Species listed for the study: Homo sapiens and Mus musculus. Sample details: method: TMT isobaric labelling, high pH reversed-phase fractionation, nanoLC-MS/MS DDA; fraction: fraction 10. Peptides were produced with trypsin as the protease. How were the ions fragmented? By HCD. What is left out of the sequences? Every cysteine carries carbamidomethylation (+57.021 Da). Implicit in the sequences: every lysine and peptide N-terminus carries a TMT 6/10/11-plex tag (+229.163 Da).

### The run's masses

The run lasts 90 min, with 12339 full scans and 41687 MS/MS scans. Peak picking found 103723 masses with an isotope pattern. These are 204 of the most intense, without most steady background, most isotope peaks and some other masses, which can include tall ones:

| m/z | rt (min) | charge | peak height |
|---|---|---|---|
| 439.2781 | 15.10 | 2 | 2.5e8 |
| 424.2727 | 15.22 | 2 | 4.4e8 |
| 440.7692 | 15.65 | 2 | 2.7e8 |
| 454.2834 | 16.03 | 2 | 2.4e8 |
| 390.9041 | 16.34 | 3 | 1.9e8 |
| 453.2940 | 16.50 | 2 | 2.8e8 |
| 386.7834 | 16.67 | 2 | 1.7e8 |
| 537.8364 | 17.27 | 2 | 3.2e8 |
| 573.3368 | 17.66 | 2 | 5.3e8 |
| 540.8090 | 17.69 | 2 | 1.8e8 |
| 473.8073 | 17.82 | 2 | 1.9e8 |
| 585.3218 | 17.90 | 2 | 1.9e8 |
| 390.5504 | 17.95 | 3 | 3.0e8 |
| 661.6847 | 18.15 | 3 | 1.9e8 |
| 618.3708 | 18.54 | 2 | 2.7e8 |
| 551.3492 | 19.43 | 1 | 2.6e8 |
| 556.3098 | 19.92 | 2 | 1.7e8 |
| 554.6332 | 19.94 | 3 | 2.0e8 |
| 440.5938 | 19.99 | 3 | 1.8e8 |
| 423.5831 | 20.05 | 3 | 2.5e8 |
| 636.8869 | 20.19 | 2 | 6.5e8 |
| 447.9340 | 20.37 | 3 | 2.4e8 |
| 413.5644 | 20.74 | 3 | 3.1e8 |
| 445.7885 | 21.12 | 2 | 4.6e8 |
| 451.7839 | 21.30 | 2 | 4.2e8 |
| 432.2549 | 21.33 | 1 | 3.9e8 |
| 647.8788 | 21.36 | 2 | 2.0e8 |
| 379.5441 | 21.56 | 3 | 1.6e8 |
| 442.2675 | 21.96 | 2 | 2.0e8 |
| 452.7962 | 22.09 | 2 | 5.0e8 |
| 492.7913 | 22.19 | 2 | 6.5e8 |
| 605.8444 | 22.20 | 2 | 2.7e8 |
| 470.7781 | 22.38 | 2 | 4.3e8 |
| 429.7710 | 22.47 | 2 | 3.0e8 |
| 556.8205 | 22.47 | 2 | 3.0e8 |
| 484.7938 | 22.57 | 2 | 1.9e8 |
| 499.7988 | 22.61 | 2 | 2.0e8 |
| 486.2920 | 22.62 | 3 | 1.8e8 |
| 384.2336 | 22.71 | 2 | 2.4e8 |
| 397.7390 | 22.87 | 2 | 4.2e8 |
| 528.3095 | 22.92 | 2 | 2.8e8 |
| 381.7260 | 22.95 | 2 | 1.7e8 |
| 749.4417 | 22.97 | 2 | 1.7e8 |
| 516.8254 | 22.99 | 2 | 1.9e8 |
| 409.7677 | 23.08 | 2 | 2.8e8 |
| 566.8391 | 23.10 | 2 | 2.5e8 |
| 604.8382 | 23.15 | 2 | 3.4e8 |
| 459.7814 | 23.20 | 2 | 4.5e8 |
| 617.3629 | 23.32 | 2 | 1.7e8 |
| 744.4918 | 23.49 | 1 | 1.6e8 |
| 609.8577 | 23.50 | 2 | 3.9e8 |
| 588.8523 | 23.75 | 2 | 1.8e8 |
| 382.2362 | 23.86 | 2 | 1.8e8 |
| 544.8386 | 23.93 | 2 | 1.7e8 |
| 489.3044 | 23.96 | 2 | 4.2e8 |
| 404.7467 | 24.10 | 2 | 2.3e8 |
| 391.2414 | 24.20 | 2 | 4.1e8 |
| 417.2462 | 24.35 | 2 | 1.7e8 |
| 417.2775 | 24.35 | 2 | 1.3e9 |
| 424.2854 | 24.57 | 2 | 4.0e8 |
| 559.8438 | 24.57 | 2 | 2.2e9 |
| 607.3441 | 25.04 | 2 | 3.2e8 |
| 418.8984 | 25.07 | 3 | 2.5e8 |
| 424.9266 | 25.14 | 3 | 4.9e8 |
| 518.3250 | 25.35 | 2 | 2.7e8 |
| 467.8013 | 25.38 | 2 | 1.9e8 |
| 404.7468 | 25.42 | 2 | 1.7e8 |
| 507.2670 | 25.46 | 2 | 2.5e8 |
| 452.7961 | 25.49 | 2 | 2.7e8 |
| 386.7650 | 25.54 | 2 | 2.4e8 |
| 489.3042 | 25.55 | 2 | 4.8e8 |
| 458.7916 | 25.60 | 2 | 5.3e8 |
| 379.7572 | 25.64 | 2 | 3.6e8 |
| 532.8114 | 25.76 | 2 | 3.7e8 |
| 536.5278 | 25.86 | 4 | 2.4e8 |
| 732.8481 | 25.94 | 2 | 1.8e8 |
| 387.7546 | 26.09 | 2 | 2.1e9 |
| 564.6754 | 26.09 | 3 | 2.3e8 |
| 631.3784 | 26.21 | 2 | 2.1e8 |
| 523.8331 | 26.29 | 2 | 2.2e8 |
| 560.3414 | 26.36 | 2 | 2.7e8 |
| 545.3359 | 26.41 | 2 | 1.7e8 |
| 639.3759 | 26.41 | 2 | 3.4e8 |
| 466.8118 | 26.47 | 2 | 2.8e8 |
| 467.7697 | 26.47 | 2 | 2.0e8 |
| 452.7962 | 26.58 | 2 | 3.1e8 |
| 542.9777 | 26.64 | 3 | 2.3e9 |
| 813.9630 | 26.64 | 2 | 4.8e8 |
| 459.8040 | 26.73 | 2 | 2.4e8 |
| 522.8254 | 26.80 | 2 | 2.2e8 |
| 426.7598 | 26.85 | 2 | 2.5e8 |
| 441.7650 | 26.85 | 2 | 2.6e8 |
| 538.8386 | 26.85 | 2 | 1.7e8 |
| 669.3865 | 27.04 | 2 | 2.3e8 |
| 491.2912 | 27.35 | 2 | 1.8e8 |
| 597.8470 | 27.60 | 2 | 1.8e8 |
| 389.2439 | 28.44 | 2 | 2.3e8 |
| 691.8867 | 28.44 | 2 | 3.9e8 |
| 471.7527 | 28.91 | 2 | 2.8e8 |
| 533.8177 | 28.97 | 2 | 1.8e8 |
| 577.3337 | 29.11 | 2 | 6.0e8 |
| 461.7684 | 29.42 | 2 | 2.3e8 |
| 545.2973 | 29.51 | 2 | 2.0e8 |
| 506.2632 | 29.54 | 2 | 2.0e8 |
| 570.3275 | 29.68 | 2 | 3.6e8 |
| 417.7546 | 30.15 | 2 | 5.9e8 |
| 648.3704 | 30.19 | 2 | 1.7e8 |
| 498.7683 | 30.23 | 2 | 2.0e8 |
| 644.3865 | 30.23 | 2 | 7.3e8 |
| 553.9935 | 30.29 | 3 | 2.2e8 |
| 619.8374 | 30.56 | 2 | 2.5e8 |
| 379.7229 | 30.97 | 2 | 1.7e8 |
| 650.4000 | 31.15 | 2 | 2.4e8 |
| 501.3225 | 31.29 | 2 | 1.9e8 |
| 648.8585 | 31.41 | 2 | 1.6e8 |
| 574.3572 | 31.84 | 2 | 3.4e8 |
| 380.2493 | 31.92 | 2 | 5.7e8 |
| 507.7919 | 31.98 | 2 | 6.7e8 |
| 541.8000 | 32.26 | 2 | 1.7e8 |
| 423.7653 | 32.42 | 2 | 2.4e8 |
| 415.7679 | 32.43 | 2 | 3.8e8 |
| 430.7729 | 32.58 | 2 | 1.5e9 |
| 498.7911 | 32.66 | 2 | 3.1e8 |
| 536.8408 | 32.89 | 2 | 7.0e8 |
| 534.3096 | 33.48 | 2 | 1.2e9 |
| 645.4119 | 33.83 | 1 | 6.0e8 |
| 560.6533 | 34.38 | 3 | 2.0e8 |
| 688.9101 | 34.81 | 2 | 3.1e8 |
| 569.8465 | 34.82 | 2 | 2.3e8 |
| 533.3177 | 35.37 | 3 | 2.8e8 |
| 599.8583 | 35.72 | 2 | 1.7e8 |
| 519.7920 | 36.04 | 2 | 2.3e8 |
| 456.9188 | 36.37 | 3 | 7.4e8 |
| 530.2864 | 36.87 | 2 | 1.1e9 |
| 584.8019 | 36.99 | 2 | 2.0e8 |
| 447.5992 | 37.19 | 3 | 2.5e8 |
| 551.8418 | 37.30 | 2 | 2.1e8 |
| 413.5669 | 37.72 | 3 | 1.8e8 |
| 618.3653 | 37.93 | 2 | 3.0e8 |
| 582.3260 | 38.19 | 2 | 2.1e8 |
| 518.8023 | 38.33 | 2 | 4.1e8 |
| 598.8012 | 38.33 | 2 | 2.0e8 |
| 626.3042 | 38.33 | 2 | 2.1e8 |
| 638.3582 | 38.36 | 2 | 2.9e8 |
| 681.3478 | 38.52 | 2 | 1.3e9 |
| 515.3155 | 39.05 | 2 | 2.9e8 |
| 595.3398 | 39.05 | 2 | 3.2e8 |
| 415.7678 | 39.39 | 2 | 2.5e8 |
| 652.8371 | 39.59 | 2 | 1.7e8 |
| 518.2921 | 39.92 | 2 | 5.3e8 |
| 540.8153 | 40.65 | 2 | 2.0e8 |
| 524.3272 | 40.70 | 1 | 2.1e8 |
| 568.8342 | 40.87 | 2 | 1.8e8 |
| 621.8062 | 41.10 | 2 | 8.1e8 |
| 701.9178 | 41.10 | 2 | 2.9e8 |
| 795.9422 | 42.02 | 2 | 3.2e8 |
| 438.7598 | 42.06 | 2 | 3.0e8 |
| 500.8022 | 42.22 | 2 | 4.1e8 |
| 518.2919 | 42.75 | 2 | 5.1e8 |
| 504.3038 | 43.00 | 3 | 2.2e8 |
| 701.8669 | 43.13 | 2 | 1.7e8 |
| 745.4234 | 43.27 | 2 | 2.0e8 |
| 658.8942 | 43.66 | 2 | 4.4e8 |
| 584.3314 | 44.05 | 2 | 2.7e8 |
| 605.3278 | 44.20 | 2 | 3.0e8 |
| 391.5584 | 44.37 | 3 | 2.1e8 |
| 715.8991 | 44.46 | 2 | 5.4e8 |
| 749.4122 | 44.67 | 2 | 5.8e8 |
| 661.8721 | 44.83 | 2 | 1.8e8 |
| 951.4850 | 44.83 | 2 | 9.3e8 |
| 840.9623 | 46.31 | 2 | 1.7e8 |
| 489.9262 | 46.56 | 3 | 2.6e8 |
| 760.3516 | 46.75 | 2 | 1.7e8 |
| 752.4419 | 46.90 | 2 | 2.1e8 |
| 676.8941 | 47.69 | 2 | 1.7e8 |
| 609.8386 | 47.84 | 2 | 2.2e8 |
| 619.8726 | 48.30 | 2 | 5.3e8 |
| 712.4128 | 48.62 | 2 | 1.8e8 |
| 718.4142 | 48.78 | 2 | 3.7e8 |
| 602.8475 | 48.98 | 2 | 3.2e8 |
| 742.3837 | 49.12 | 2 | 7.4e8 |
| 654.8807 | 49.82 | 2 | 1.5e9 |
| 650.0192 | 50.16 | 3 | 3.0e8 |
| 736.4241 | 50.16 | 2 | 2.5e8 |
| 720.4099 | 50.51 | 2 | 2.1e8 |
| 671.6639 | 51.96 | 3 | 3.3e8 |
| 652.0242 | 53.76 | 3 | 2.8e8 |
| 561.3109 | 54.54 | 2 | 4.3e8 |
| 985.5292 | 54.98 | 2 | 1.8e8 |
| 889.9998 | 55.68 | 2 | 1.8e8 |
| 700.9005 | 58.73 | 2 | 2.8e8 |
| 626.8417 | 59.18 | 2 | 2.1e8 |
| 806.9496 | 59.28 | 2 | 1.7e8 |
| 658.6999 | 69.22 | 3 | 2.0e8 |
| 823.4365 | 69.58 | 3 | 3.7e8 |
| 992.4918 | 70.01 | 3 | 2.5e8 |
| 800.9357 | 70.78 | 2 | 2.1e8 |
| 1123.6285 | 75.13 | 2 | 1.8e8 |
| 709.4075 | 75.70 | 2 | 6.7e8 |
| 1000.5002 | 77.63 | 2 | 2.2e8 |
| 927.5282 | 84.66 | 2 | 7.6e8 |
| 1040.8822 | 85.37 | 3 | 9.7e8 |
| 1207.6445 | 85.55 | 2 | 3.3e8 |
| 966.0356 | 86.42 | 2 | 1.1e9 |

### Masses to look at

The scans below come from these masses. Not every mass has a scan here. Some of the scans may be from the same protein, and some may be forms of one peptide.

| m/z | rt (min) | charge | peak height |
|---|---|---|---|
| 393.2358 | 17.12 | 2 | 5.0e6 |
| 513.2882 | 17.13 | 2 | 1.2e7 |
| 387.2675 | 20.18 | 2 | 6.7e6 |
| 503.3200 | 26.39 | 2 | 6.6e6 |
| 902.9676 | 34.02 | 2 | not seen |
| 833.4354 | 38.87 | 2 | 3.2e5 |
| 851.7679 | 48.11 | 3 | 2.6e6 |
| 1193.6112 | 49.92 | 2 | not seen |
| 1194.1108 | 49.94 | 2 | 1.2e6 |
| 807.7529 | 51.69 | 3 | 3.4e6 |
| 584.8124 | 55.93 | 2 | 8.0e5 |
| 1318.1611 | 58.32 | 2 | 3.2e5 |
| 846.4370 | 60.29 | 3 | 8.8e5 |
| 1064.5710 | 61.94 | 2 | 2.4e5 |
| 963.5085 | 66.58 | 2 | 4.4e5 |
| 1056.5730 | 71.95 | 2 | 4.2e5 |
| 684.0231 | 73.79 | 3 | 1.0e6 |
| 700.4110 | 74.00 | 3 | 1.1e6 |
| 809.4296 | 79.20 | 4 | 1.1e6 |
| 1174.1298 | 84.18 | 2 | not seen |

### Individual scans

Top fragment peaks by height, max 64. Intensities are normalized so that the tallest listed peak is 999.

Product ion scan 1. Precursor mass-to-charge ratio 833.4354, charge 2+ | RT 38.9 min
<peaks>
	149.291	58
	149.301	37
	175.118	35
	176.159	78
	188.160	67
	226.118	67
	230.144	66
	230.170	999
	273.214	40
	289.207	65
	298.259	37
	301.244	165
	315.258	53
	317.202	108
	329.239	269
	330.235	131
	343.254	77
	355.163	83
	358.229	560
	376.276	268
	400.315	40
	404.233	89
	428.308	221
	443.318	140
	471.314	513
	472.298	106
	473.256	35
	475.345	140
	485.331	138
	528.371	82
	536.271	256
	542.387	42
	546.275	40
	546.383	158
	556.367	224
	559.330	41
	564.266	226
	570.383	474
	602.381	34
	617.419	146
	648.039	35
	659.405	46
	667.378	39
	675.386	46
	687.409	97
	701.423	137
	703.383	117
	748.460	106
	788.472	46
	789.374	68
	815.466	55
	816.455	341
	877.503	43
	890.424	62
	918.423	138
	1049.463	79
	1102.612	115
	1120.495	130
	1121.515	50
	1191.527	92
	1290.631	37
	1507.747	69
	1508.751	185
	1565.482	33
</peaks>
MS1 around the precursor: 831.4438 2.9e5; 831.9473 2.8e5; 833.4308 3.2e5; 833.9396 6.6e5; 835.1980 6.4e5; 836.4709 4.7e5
Candidate: SSCPQEMAAVK - very strong
Protein: Acyl-protein thioesterase 2 (Lypla2, Q9WTL7)
Assigned peaks:
tag ion	230.17
a1	289.21
b1	317.20
PQE internal	355.16
y1	376.28
b2	404.23
y2	475.35
y3-H2O	528.37
a3	536.27
y3	546.38
b3	564.27
y4	617.42
y5	748.46
b5	789.37
y6	877.50
a6	890.42
b6	918.42
b7	1049.46
y8	1102.61
b8	1120.50
b9	1191.53

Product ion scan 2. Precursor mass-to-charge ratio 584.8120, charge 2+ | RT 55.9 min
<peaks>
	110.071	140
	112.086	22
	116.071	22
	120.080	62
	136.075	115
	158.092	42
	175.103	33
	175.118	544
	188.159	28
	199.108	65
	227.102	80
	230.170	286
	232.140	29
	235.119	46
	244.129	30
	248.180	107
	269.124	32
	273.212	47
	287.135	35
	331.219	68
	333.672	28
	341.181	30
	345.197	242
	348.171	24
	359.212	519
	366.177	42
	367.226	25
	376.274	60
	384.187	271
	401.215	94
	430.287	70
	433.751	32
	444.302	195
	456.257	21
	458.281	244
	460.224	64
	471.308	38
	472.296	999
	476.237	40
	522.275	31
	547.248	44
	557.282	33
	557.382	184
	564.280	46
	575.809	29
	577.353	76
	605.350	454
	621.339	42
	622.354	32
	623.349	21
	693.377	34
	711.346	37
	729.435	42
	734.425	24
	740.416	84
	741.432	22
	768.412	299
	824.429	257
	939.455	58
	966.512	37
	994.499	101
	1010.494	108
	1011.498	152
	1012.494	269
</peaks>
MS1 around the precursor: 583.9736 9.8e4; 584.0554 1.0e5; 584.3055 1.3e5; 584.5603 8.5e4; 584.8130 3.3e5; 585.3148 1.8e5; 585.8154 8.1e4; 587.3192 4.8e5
Candidate: DLFYPER - strong
Protein: U3 small nucleolar RNA-associated protein 25 homolog (Utp25, Q8BTT6)
Assigned peaks:
R-NH3 immonium	112.09
F immonium	120.08
Y immonium	136.08
y1-NH3	158.09
y1	175.12
PE-CO internal	199.11
PE internal	227.10
tag ion	230.17
y2-NH3	287.14
b1	345.20
y3-NH3	384.19
y3	401.22
a2	430.29
b2	458.28
y4-NH3	547.25
y4	564.28
prec-H2O^2	575.81
a3	577.35
b3	605.35
y5	711.35
a4	740.42
b4	768.41
y6	824.43
a6	966.51
b6	994.50

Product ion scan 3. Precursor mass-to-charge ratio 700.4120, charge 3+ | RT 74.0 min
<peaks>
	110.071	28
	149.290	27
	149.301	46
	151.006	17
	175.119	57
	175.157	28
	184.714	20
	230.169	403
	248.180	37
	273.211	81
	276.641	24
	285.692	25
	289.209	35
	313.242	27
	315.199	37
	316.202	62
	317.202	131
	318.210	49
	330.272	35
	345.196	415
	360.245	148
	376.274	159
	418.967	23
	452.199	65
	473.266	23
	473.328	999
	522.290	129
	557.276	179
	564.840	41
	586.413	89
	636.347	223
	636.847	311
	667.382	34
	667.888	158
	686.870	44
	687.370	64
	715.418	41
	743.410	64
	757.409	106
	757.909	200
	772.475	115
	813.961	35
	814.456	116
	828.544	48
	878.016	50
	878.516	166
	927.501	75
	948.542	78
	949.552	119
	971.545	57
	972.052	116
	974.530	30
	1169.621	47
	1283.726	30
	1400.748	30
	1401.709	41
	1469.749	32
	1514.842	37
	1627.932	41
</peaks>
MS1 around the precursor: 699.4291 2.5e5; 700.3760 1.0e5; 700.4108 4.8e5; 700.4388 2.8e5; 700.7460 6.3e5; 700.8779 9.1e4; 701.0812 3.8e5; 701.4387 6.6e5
Candidate: DPDKEIDELIPK - very strong
Protein: Ankyrin repeat domain-containing protein 17 (Ankrd17, Q99NH0)
Assigned peaks:
tag ion	230.17
a1	317.20
b1	345.20
y1	376.27
y2	473.33
b5^2	522.29
b3	557.28
y3	586.41
b7^2	636.35
b7^2+i	636.85
DKEI internal	715.42
b9^2	757.41
b10^2	813.96
y5	828.54
y11^2	878.02
PDKEID internal	927.50

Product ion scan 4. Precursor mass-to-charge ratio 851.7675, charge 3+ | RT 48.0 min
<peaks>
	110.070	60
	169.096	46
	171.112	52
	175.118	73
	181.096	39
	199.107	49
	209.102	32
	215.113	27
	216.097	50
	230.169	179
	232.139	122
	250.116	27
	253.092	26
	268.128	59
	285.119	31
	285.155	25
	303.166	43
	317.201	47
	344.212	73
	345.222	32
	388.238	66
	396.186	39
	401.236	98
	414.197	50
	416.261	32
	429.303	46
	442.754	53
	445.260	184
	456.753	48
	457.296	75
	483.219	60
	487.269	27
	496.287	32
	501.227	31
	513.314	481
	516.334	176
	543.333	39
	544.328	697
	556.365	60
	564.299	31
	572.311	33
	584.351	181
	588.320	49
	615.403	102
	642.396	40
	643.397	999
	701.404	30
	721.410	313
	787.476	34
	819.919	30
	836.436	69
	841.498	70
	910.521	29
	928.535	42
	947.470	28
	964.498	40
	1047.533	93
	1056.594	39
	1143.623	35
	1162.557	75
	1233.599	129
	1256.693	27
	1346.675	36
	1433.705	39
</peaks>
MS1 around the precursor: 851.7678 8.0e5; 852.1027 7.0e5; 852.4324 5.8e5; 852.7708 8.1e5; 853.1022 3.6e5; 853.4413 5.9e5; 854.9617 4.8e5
Candidate: SAGVVPTSQSLADM(ox)QDHAPAIGR - very strong
Protein: Proteasome adapter and scaffold protein ECM29 (Ecpas, Q6PDI5)
Assigned peaks:
H immonium	110.07
AP internal	169.10
IG internal	171.11
y1	175.12
PT-H2O internal	181.10
PT internal	199.11
HA internal	209.10
y2-NH3	215.11
SQ internal	216.10
tag ion	230.17
y2	232.14
DH internal	253.09
b1	317.20
y3	345.22
b2	388.24
PTSQ internal	414.20
y4	416.26
b3	445.26
y5-NH3	496.29
PTSQS internal	501.23
y5	513.31
a4	516.33
b4	544.33
y6	584.35
a5	615.40
b5	643.40
y7	721.41
y8	836.44
b7	841.50
b8-H2O	910.52
b8	928.54
y9-NH3	947.47
y9	964.50
y10-CH4SO	1047.53
b9	1056.59
b10	1143.62
y11-CH4SO	1162.56
y12-CH4SO	1233.60
b11	1256.69
y13-CH4SO	1346.68
y14-CH4SO	1433.71

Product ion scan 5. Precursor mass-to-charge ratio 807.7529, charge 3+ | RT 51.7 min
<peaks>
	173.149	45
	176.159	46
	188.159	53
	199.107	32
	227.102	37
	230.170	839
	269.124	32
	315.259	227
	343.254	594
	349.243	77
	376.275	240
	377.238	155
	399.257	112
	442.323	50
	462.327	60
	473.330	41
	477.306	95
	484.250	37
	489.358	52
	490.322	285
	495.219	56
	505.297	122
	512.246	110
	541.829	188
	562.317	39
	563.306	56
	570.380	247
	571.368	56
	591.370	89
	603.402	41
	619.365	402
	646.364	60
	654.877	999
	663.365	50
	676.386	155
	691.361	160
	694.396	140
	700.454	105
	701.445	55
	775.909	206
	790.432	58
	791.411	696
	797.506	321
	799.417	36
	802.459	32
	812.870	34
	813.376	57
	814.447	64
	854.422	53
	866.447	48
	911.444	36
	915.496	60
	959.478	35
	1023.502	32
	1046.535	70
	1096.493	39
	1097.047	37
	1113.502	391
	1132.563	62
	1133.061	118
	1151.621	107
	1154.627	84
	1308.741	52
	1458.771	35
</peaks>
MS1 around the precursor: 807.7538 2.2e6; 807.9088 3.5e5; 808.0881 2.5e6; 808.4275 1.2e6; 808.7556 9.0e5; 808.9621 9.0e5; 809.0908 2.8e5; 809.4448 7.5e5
Candidate: FQGEYGSDPEERPPNLK - very strong
Protein: U3 small nucleolar RNA-associated protein 25 homolog (Utp25, Q8BTT6)
Assigned peaks:
PE-CO internal	199.11
PE internal	227.10
tag ion	230.17
a1	349.24
y1	376.28
b1	377.24
y5^2	399.26
y6^2	477.31
y2	489.36
b2	505.30
PEER internal	512.25
y7^2	541.83
b3	562.32
y3	603.40
y9-NH3^2	646.36
y9^2	654.88
a4	663.37
b4	691.36
y4	700.45
y12-NH3^2	775.91
y5	797.51
b12^2	812.87
b12^2+i	813.38
b5	854.42
b6	911.44
b8	1113.50
y9	1308.74

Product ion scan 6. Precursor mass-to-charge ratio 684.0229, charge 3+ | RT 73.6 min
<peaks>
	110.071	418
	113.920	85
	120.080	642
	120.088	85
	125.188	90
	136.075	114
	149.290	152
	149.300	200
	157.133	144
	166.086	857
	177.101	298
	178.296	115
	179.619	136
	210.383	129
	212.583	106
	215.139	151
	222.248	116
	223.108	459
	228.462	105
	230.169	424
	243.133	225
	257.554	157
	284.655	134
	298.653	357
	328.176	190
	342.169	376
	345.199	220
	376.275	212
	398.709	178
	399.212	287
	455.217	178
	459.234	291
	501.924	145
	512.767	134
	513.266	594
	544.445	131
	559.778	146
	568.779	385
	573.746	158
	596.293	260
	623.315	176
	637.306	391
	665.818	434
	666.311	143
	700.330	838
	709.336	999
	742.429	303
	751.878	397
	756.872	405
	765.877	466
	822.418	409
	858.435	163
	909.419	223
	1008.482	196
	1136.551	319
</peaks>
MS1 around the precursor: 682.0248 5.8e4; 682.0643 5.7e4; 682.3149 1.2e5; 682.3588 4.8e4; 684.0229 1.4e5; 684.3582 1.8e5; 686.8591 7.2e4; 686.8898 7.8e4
Candidate: DNHSPEVQHGSLLALGF - very strong
Protein: Proteasome adapter and scaffold protein ECM29 (Ecpas, Q6PDI5)
Assigned peaks:
H immonium	110.07
F immonium	120.08
y1	166.09
y2	223.11
tag ion	230.17
b3^2	298.65
b4^2	342.17
b1	345.20
b6^2	455.22
b2	459.23
y10-NH3^2	513.27
b8-H2O^2	559.78
b8^2	568.78
b3	596.29
b9^2	637.31
b10^2	665.82
b4-NH3	666.31
b11-H2O^2	700.33
b11^2	709.34
b12-H2O^2	756.87
b12^2	765.88
b13^2	822.42
b6	909.42
b7	1008.48
b8	1136.55

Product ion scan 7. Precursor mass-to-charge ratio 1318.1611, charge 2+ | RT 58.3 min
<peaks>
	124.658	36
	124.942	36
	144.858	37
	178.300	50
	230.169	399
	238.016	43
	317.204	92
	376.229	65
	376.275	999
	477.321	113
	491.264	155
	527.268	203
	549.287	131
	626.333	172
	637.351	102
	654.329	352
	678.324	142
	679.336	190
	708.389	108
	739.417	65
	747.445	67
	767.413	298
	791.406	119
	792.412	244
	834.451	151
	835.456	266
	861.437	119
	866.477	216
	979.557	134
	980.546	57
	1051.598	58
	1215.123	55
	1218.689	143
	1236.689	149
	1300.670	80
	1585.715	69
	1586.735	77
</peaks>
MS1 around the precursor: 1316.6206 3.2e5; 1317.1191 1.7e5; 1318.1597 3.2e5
Candidate: SSSYIVLASNEEETSTACTK - very strong
Protein: G protein-coupled receptor associated sorting protein 3 (Gprasp3, Q6PB60)
Assigned peaks:
tag ion	230.17
b1	317.20
y1	376.28
y2	477.32
b3	491.26
a4	626.33
y3	637.35
b4	654.33
y4	708.39
a5	739.42
b5	767.41
y5-NH3	792.41
b6	866.48
b7	979.56
y12	1585.72

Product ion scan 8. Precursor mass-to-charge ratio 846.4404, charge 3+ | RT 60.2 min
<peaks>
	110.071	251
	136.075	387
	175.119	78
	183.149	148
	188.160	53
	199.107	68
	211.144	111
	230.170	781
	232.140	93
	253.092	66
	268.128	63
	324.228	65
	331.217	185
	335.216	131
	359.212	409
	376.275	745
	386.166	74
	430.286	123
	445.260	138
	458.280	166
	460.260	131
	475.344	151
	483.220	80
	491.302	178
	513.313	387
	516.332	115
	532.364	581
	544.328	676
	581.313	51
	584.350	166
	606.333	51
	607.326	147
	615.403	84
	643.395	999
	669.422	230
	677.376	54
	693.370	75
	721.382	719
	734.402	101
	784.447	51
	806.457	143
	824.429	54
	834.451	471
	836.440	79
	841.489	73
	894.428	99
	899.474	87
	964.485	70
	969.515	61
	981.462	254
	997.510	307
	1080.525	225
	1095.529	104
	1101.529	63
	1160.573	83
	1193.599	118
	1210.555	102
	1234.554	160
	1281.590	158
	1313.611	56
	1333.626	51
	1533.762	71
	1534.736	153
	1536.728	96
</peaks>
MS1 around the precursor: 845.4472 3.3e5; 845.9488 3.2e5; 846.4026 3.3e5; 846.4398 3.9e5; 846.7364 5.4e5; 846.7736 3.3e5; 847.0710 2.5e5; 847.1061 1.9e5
Against scan 4, the neutral mass is about 15.98 Da lighter. Recurring here: that scan's b5, b7, y1, y2, y5, y6, y8 and y9.
Candidate: SAGVVPTSQSLADMQDHAPAIGR - very strong
Protein: Proteasome adapter and scaffold protein ECM29 (Ecpas, Q6PDI5)
Assigned peaks:
H immonium	110.07
y1	175.12
tag ion	230.17
y2	232.14
b3	445.26
y5	513.31
a4	516.33
b4	544.33
y6	584.35
a5	615.40
b5	643.40
y8	836.44
b7	841.49
y9	964.49
y10	1095.53
y11	1210.56
y12	1281.59

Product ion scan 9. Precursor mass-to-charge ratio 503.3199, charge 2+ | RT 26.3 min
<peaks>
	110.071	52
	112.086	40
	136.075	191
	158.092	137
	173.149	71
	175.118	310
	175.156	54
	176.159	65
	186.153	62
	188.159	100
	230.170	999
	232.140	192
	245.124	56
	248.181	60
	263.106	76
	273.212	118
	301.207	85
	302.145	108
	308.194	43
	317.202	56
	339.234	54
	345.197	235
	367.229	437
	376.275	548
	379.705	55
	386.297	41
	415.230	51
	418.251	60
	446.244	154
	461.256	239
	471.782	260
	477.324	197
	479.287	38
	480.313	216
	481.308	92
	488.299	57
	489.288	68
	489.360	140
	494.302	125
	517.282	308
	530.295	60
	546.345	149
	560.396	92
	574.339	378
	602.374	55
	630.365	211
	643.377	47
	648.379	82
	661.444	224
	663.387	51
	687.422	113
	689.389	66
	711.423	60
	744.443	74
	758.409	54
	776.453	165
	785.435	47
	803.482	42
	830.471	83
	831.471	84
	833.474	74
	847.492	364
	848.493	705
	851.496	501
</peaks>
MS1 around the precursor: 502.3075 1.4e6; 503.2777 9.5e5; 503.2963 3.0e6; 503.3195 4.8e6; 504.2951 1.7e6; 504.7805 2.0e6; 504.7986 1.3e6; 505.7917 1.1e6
Candidate: unknown

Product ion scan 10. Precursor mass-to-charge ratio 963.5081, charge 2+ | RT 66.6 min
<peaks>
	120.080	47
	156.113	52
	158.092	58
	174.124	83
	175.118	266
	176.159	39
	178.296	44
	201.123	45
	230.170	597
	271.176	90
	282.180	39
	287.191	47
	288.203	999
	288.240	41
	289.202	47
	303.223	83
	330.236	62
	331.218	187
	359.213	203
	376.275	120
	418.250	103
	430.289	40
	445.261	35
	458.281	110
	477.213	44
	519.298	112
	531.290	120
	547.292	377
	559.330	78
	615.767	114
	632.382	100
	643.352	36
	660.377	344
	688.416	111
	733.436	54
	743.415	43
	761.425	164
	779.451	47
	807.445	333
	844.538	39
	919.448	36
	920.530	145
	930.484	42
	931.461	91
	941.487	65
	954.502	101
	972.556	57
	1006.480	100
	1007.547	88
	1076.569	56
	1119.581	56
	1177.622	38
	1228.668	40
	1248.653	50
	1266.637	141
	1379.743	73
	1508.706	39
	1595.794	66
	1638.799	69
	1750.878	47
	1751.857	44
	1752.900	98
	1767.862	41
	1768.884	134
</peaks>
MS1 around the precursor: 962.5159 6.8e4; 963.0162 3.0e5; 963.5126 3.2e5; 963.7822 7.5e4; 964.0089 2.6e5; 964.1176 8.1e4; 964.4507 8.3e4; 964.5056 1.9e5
Candidate: TSEIFLSSTAEGADLR - very strong
Protein: a variant or close relative of Ankyrin repeat domain-containing protein 17 (Ankrd17, Q99NH0)
Assigned peaks:
F immonium	120.08
y1-NH3	158.09
y1	175.12
LS internal	201.12
tag ion	230.17
y2-NH3	271.18
y2	288.20
a1	303.22
b1	331.22
b2	418.25
a3	519.30
y5	531.29
b3	547.29
a4	632.38
b4	660.38
a5	779.45
b5	807.45
y9	919.45
b6	920.53
prec-H2O^2	954.50
y10	1006.48
b9-H2O	1177.62
y12	1266.64
y15	1595.79
b14	1638.80

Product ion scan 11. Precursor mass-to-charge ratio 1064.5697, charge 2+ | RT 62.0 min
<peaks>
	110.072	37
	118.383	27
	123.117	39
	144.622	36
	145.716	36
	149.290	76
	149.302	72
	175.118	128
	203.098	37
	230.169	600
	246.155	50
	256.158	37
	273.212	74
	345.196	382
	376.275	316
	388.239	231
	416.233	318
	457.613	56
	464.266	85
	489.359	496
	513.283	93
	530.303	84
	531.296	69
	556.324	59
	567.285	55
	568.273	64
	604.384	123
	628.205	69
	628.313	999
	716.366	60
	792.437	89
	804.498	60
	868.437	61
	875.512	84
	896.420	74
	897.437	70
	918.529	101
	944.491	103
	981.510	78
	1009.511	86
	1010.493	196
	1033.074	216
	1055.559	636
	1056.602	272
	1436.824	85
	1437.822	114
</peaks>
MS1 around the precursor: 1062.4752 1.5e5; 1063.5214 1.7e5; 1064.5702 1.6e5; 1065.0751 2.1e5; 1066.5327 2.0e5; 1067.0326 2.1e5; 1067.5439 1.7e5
Candidate: DAPN(deam)GPNLPM(ox)ATVDIK - strong
Protein: Actin nucleation-promoting factor WASL (Wasl, Q91YD9)
Assigned peaks:
tag ion	230.17
b1	345.20
y1	376.28
a2	388.24
b2	416.23
y2	489.36
b3	513.28
y3	604.38
b4	628.31
y5	804.50
a7	868.44
b7	896.42
a8	981.51
b8	1009.51
prec-H2O^2	1055.56
y12-CH4SO	1436.82
y12-CH4SO+i	1437.82

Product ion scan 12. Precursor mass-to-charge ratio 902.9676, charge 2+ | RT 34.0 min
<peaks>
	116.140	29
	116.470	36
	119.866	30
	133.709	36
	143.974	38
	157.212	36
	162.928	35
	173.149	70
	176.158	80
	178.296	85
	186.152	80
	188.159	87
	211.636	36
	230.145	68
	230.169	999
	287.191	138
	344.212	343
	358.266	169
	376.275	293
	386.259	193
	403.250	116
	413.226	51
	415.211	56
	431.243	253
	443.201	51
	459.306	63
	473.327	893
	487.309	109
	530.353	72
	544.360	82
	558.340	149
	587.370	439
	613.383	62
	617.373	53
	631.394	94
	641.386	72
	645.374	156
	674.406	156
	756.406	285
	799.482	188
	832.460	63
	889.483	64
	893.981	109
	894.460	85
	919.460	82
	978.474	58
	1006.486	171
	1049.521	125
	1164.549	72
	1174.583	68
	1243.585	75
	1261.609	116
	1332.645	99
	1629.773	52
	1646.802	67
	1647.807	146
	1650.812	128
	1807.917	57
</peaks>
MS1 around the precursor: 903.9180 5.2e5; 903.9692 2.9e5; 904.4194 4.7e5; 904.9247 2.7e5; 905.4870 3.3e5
Candidate: NSPLDCGSASPNK - very strong
Protein: Ankyrin repeat domain-containing protein 17 (Ankrd17, Q99NH0)
Assigned peaks:
tag ion	230.17
b1	344.21
y1-H2O	358.27
y1	376.28
a2	403.25
b2	431.24
y3	587.37
a4	613.38
b4	641.39
y4	674.41
b5	756.41
y7	889.48
prec-NH3^2	894.46
y8	1049.52
y9	1164.55

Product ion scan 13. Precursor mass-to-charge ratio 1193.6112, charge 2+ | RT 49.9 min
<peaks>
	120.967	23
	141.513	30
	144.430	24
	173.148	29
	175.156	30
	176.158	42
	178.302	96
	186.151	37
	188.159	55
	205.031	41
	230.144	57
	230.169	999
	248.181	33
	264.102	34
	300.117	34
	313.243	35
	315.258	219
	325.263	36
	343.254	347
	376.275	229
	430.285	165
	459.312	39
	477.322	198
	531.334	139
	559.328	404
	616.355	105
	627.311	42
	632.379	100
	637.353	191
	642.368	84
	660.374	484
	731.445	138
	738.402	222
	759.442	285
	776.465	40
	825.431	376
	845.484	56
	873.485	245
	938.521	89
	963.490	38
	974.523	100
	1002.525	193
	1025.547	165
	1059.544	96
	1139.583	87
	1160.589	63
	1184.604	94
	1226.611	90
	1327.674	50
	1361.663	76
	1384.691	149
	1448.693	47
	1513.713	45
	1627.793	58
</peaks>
Candidate: LSETVNEGTSNSLSTCTK - very strong
Protein: Ankyrin repeat domain-containing protein 17 (Ankrd17, Q99NH0)
Assigned peaks:
tag ion	230.17
a1	315.26
b1	343.25
y1	376.28
b2	430.29
y2-H2O	459.31
y2	477.32
a3	531.33
b3	559.33
a4	632.38
y3	637.35
b4-H2O	642.37
b4	660.37
a5	731.45
y4	738.40
b5	759.44
y5	825.43
b6	873.49
y6	938.52
b7	1002.53
y7	1025.55
b8	1059.54
y8	1139.58
b9	1160.59
prec-H2O^2	1184.60
y9	1226.61
y10	1327.67
b11	1361.66
y11	1384.69
b12	1448.69
y12	1513.71
y13	1627.79

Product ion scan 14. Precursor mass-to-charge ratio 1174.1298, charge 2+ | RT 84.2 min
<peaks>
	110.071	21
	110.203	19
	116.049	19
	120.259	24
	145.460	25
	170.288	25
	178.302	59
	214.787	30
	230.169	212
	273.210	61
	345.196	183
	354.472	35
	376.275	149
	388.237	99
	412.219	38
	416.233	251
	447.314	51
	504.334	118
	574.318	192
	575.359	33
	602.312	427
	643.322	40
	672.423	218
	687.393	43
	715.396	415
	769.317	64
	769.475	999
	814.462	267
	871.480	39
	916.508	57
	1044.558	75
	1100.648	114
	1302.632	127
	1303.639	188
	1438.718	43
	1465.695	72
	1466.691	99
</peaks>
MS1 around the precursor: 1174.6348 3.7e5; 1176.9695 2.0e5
Candidate: DAWLVTEEEYIPPAGAK - very strong
Protein: Proteasome adapter and scaffold protein ECM29 (Ecpas, Q6PDI5)
Assigned peaks:
tag ion	230.17
b1	345.20
y1	376.28
a2	388.24
b2	416.23
y2	447.31
y3	504.33
a3	574.32
b3	602.31
y5	672.42
b4	715.40
y6	769.48
b5	814.46
b7	1044.56
b9	1302.63
b9+i	1303.64
b10	1465.70
b10+i	1466.69

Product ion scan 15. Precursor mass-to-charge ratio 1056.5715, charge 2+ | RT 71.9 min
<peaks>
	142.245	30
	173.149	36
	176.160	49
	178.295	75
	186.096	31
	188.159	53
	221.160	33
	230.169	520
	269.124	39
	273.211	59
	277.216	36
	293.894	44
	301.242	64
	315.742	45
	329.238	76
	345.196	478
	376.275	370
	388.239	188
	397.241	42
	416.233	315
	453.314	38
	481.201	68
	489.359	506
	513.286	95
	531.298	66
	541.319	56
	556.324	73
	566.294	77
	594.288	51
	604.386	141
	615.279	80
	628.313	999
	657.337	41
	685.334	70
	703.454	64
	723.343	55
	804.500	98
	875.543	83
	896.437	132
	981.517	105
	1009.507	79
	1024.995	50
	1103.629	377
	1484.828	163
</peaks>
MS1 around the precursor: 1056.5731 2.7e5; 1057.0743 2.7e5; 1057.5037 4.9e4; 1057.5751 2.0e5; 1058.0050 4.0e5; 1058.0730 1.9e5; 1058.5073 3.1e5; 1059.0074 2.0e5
Compared with scan 11, this peptide measures about 16.00 Da lighter. The peaks in common include scan 11's b3, b4, b7, b8, y1, y2, y3 and y5.
Candidate: DAPN(deam)GPNLPMATVDIK - very strong
Protein: Actin nucleation-promoting factor WASL (Wasl, Q91YD9)
Assigned peaks:
tag ion	230.17
GPN internal	269.12
b1	345.20
y1	376.28
a2	388.24
b2	416.23
PN(deam)GPN internal	481.20
y2	489.36
b3	513.29
PN(deam)GPNL internal	594.29
y3	604.39
PMATVD internal	615.28
b4	628.31
a5	657.34
b5	685.33
y4	703.45
y5	804.50
y6	875.54
b7	896.44
a8	981.52
b8	1009.51
y8	1103.63
y12	1484.83

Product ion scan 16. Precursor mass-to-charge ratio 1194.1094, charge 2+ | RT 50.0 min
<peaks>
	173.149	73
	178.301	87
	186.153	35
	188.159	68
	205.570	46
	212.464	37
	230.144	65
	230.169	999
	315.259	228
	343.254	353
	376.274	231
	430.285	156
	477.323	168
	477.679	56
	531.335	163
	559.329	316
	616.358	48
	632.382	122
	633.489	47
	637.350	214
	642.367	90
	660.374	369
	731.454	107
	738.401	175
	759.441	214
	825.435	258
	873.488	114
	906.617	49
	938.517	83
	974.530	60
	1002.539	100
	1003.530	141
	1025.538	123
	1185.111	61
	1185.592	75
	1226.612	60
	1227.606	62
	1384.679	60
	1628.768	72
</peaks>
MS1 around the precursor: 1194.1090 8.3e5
Candidate: LSETVNEGTSNSLSTCTK at M+1 - moderate or LSETVNEGTSN(deam)SLSTCTK - very weak
A deamidated peptide is hard to tell from a heavier isotope of the unmodified one.
Protein: Ankyrin repeat domain-containing protein 17 (Ankrd17, Q99NH0)
Assigned peaks under the best match:
tag ion	230.17
a1	315.26
b1	343.25
y1	376.27
b2	430.29
y2	477.32
a3	531.34
b3	559.33
a4	632.38
y3	637.35
b4-H2O	642.37
b4	660.37
y4	738.40
b5	759.44
y5	825.44
b6	873.49
y6	938.52
a7	974.53
b7	1002.54
y7	1025.54
prec-NH3^2	1185.11
y9	1226.61
y9+i	1227.61
y11	1384.68

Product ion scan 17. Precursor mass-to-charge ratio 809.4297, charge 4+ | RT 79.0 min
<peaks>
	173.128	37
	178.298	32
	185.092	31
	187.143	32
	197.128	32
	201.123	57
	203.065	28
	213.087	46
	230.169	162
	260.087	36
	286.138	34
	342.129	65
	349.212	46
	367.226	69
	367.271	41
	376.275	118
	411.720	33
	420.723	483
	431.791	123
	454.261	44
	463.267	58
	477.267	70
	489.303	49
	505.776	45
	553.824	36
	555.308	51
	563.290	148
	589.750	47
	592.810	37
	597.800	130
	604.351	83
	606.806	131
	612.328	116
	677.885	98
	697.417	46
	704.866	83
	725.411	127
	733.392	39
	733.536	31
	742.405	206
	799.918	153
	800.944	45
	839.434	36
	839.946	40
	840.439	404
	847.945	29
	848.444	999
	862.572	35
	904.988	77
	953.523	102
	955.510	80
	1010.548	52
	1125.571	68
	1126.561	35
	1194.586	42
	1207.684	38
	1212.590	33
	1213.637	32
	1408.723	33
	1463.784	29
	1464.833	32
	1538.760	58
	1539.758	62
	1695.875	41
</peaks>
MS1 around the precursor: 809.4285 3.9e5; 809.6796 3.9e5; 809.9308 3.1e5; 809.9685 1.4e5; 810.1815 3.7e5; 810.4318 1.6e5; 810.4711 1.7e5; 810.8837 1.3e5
Candidate: HSTGIDIGDSLTIPDEFTEDEKK - very strong
Protein: Mitochondrial adenyl nucleotide antiporter SLC25A24 (Slc25a24, Q8BMD8)
Assigned peaks:
SL-CO internal	173.13
PD-CO internal	185.09
SL internal	201.12
DS internal	203.07
PD internal	213.09
tag ion	230.17
GDS internal	260.09
GID internal	286.14
PDE internal	342.13
b1	367.23
y2^2	367.27
y1	376.28
b6-H2O^2	411.72
b6^2	420.72
y3^2	431.79
b2	454.26
b7^2	477.27
y4^2	489.30
b8^2	505.78
y5^2	553.82
b3	555.31
b9^2	563.29
b10-H2O^2	597.80
y6^2	604.35
b10^2	606.81
b4	612.33
y7^2	677.89
a5	697.42
b12-H2O^2	704.87
b5	725.41
y8-H2O^2	733.39
y2	733.54
y8^2	742.41
y9^2	799.92
y10-H2O^2	839.43
b6	840.44
y10^2	848.44
y3	862.57
y11^2	904.99
b7	953.52
y12^2	955.51
b8	1010.55
b9	1125.57
b10-H2O	1194.59
y6	1207.68
b12-H2O	1408.72
y10	1695.88

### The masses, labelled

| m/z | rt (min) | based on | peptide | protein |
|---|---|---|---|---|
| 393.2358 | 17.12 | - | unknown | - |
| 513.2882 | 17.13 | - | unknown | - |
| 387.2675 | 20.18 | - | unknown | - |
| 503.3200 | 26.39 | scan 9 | unknown | - |
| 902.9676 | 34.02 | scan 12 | NSPLDCGSASPNK | Ankrd17 |
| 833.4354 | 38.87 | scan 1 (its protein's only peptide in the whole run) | SSCPQEMAAVK | Lypla2 (rests on one peptide) |
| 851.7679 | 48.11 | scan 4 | SAGVVPTSQSLADM(ox)QDHAPAIGR | Ecpas |
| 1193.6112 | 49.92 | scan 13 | LSETVNEGTSNSLSTCTK | Ankrd17 |
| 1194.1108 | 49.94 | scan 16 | LSETVNEGTSNSLSTCTK at M+1 (uncertain) | Ankrd17 |
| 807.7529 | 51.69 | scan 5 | FQGEYGSDPEERPPNLK | Utp25 |
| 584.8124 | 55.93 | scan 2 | DLFYPER | Utp25 |
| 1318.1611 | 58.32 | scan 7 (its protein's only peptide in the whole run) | SSSYIVLASNEEETSTACTK | Gprasp3 (rests on one peptide) |
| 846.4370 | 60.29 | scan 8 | SAGVVPTSQSLADMQDHAPAIGR | Ecpas |
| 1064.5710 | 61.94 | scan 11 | DAPN(deam)GPNLPM(ox)ATVDIK | Wasl |
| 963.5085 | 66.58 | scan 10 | TSEIFLSSTAEGADLR | a variant or close relative of Ankrd17 |
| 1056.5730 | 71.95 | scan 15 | DAPN(deam)GPNLPMATVDIK | Wasl |
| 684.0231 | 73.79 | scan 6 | DNHSPEVQHGSLLALGF | Ecpas |
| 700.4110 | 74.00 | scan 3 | DPDKEIDELIPK | Ankrd17 |
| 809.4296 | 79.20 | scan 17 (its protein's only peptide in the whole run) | HSTGIDIGDSLTIPDEFTEDEKK | Slc25a24 (rests on one peptide) |
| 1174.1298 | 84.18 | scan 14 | DAWLVTEEEYIPPAGAK | Ecpas |

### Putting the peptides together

- Scans 2 and 5: 2 peptides of U3 small nucleolar RNA-associated protein 25 homolog (Utp25, Q8BTT6). These scans cover residues 307-313 and 408-424 of its 772 residues.
- Scans 3, 10, 12, 13 and 16: 4 peptides of Ankyrin repeat domain-containing protein 17 (Ankrd17, Q99NH0) or of its close relatives.
- Scans 4, 6, 8 and 14: 3 peptides of Proteasome adapter and scaffold protein ECM29 (Ecpas, Q6PDI5). These scans cover residues 601-623, 737-753 and 913-929 of its 1840 residues.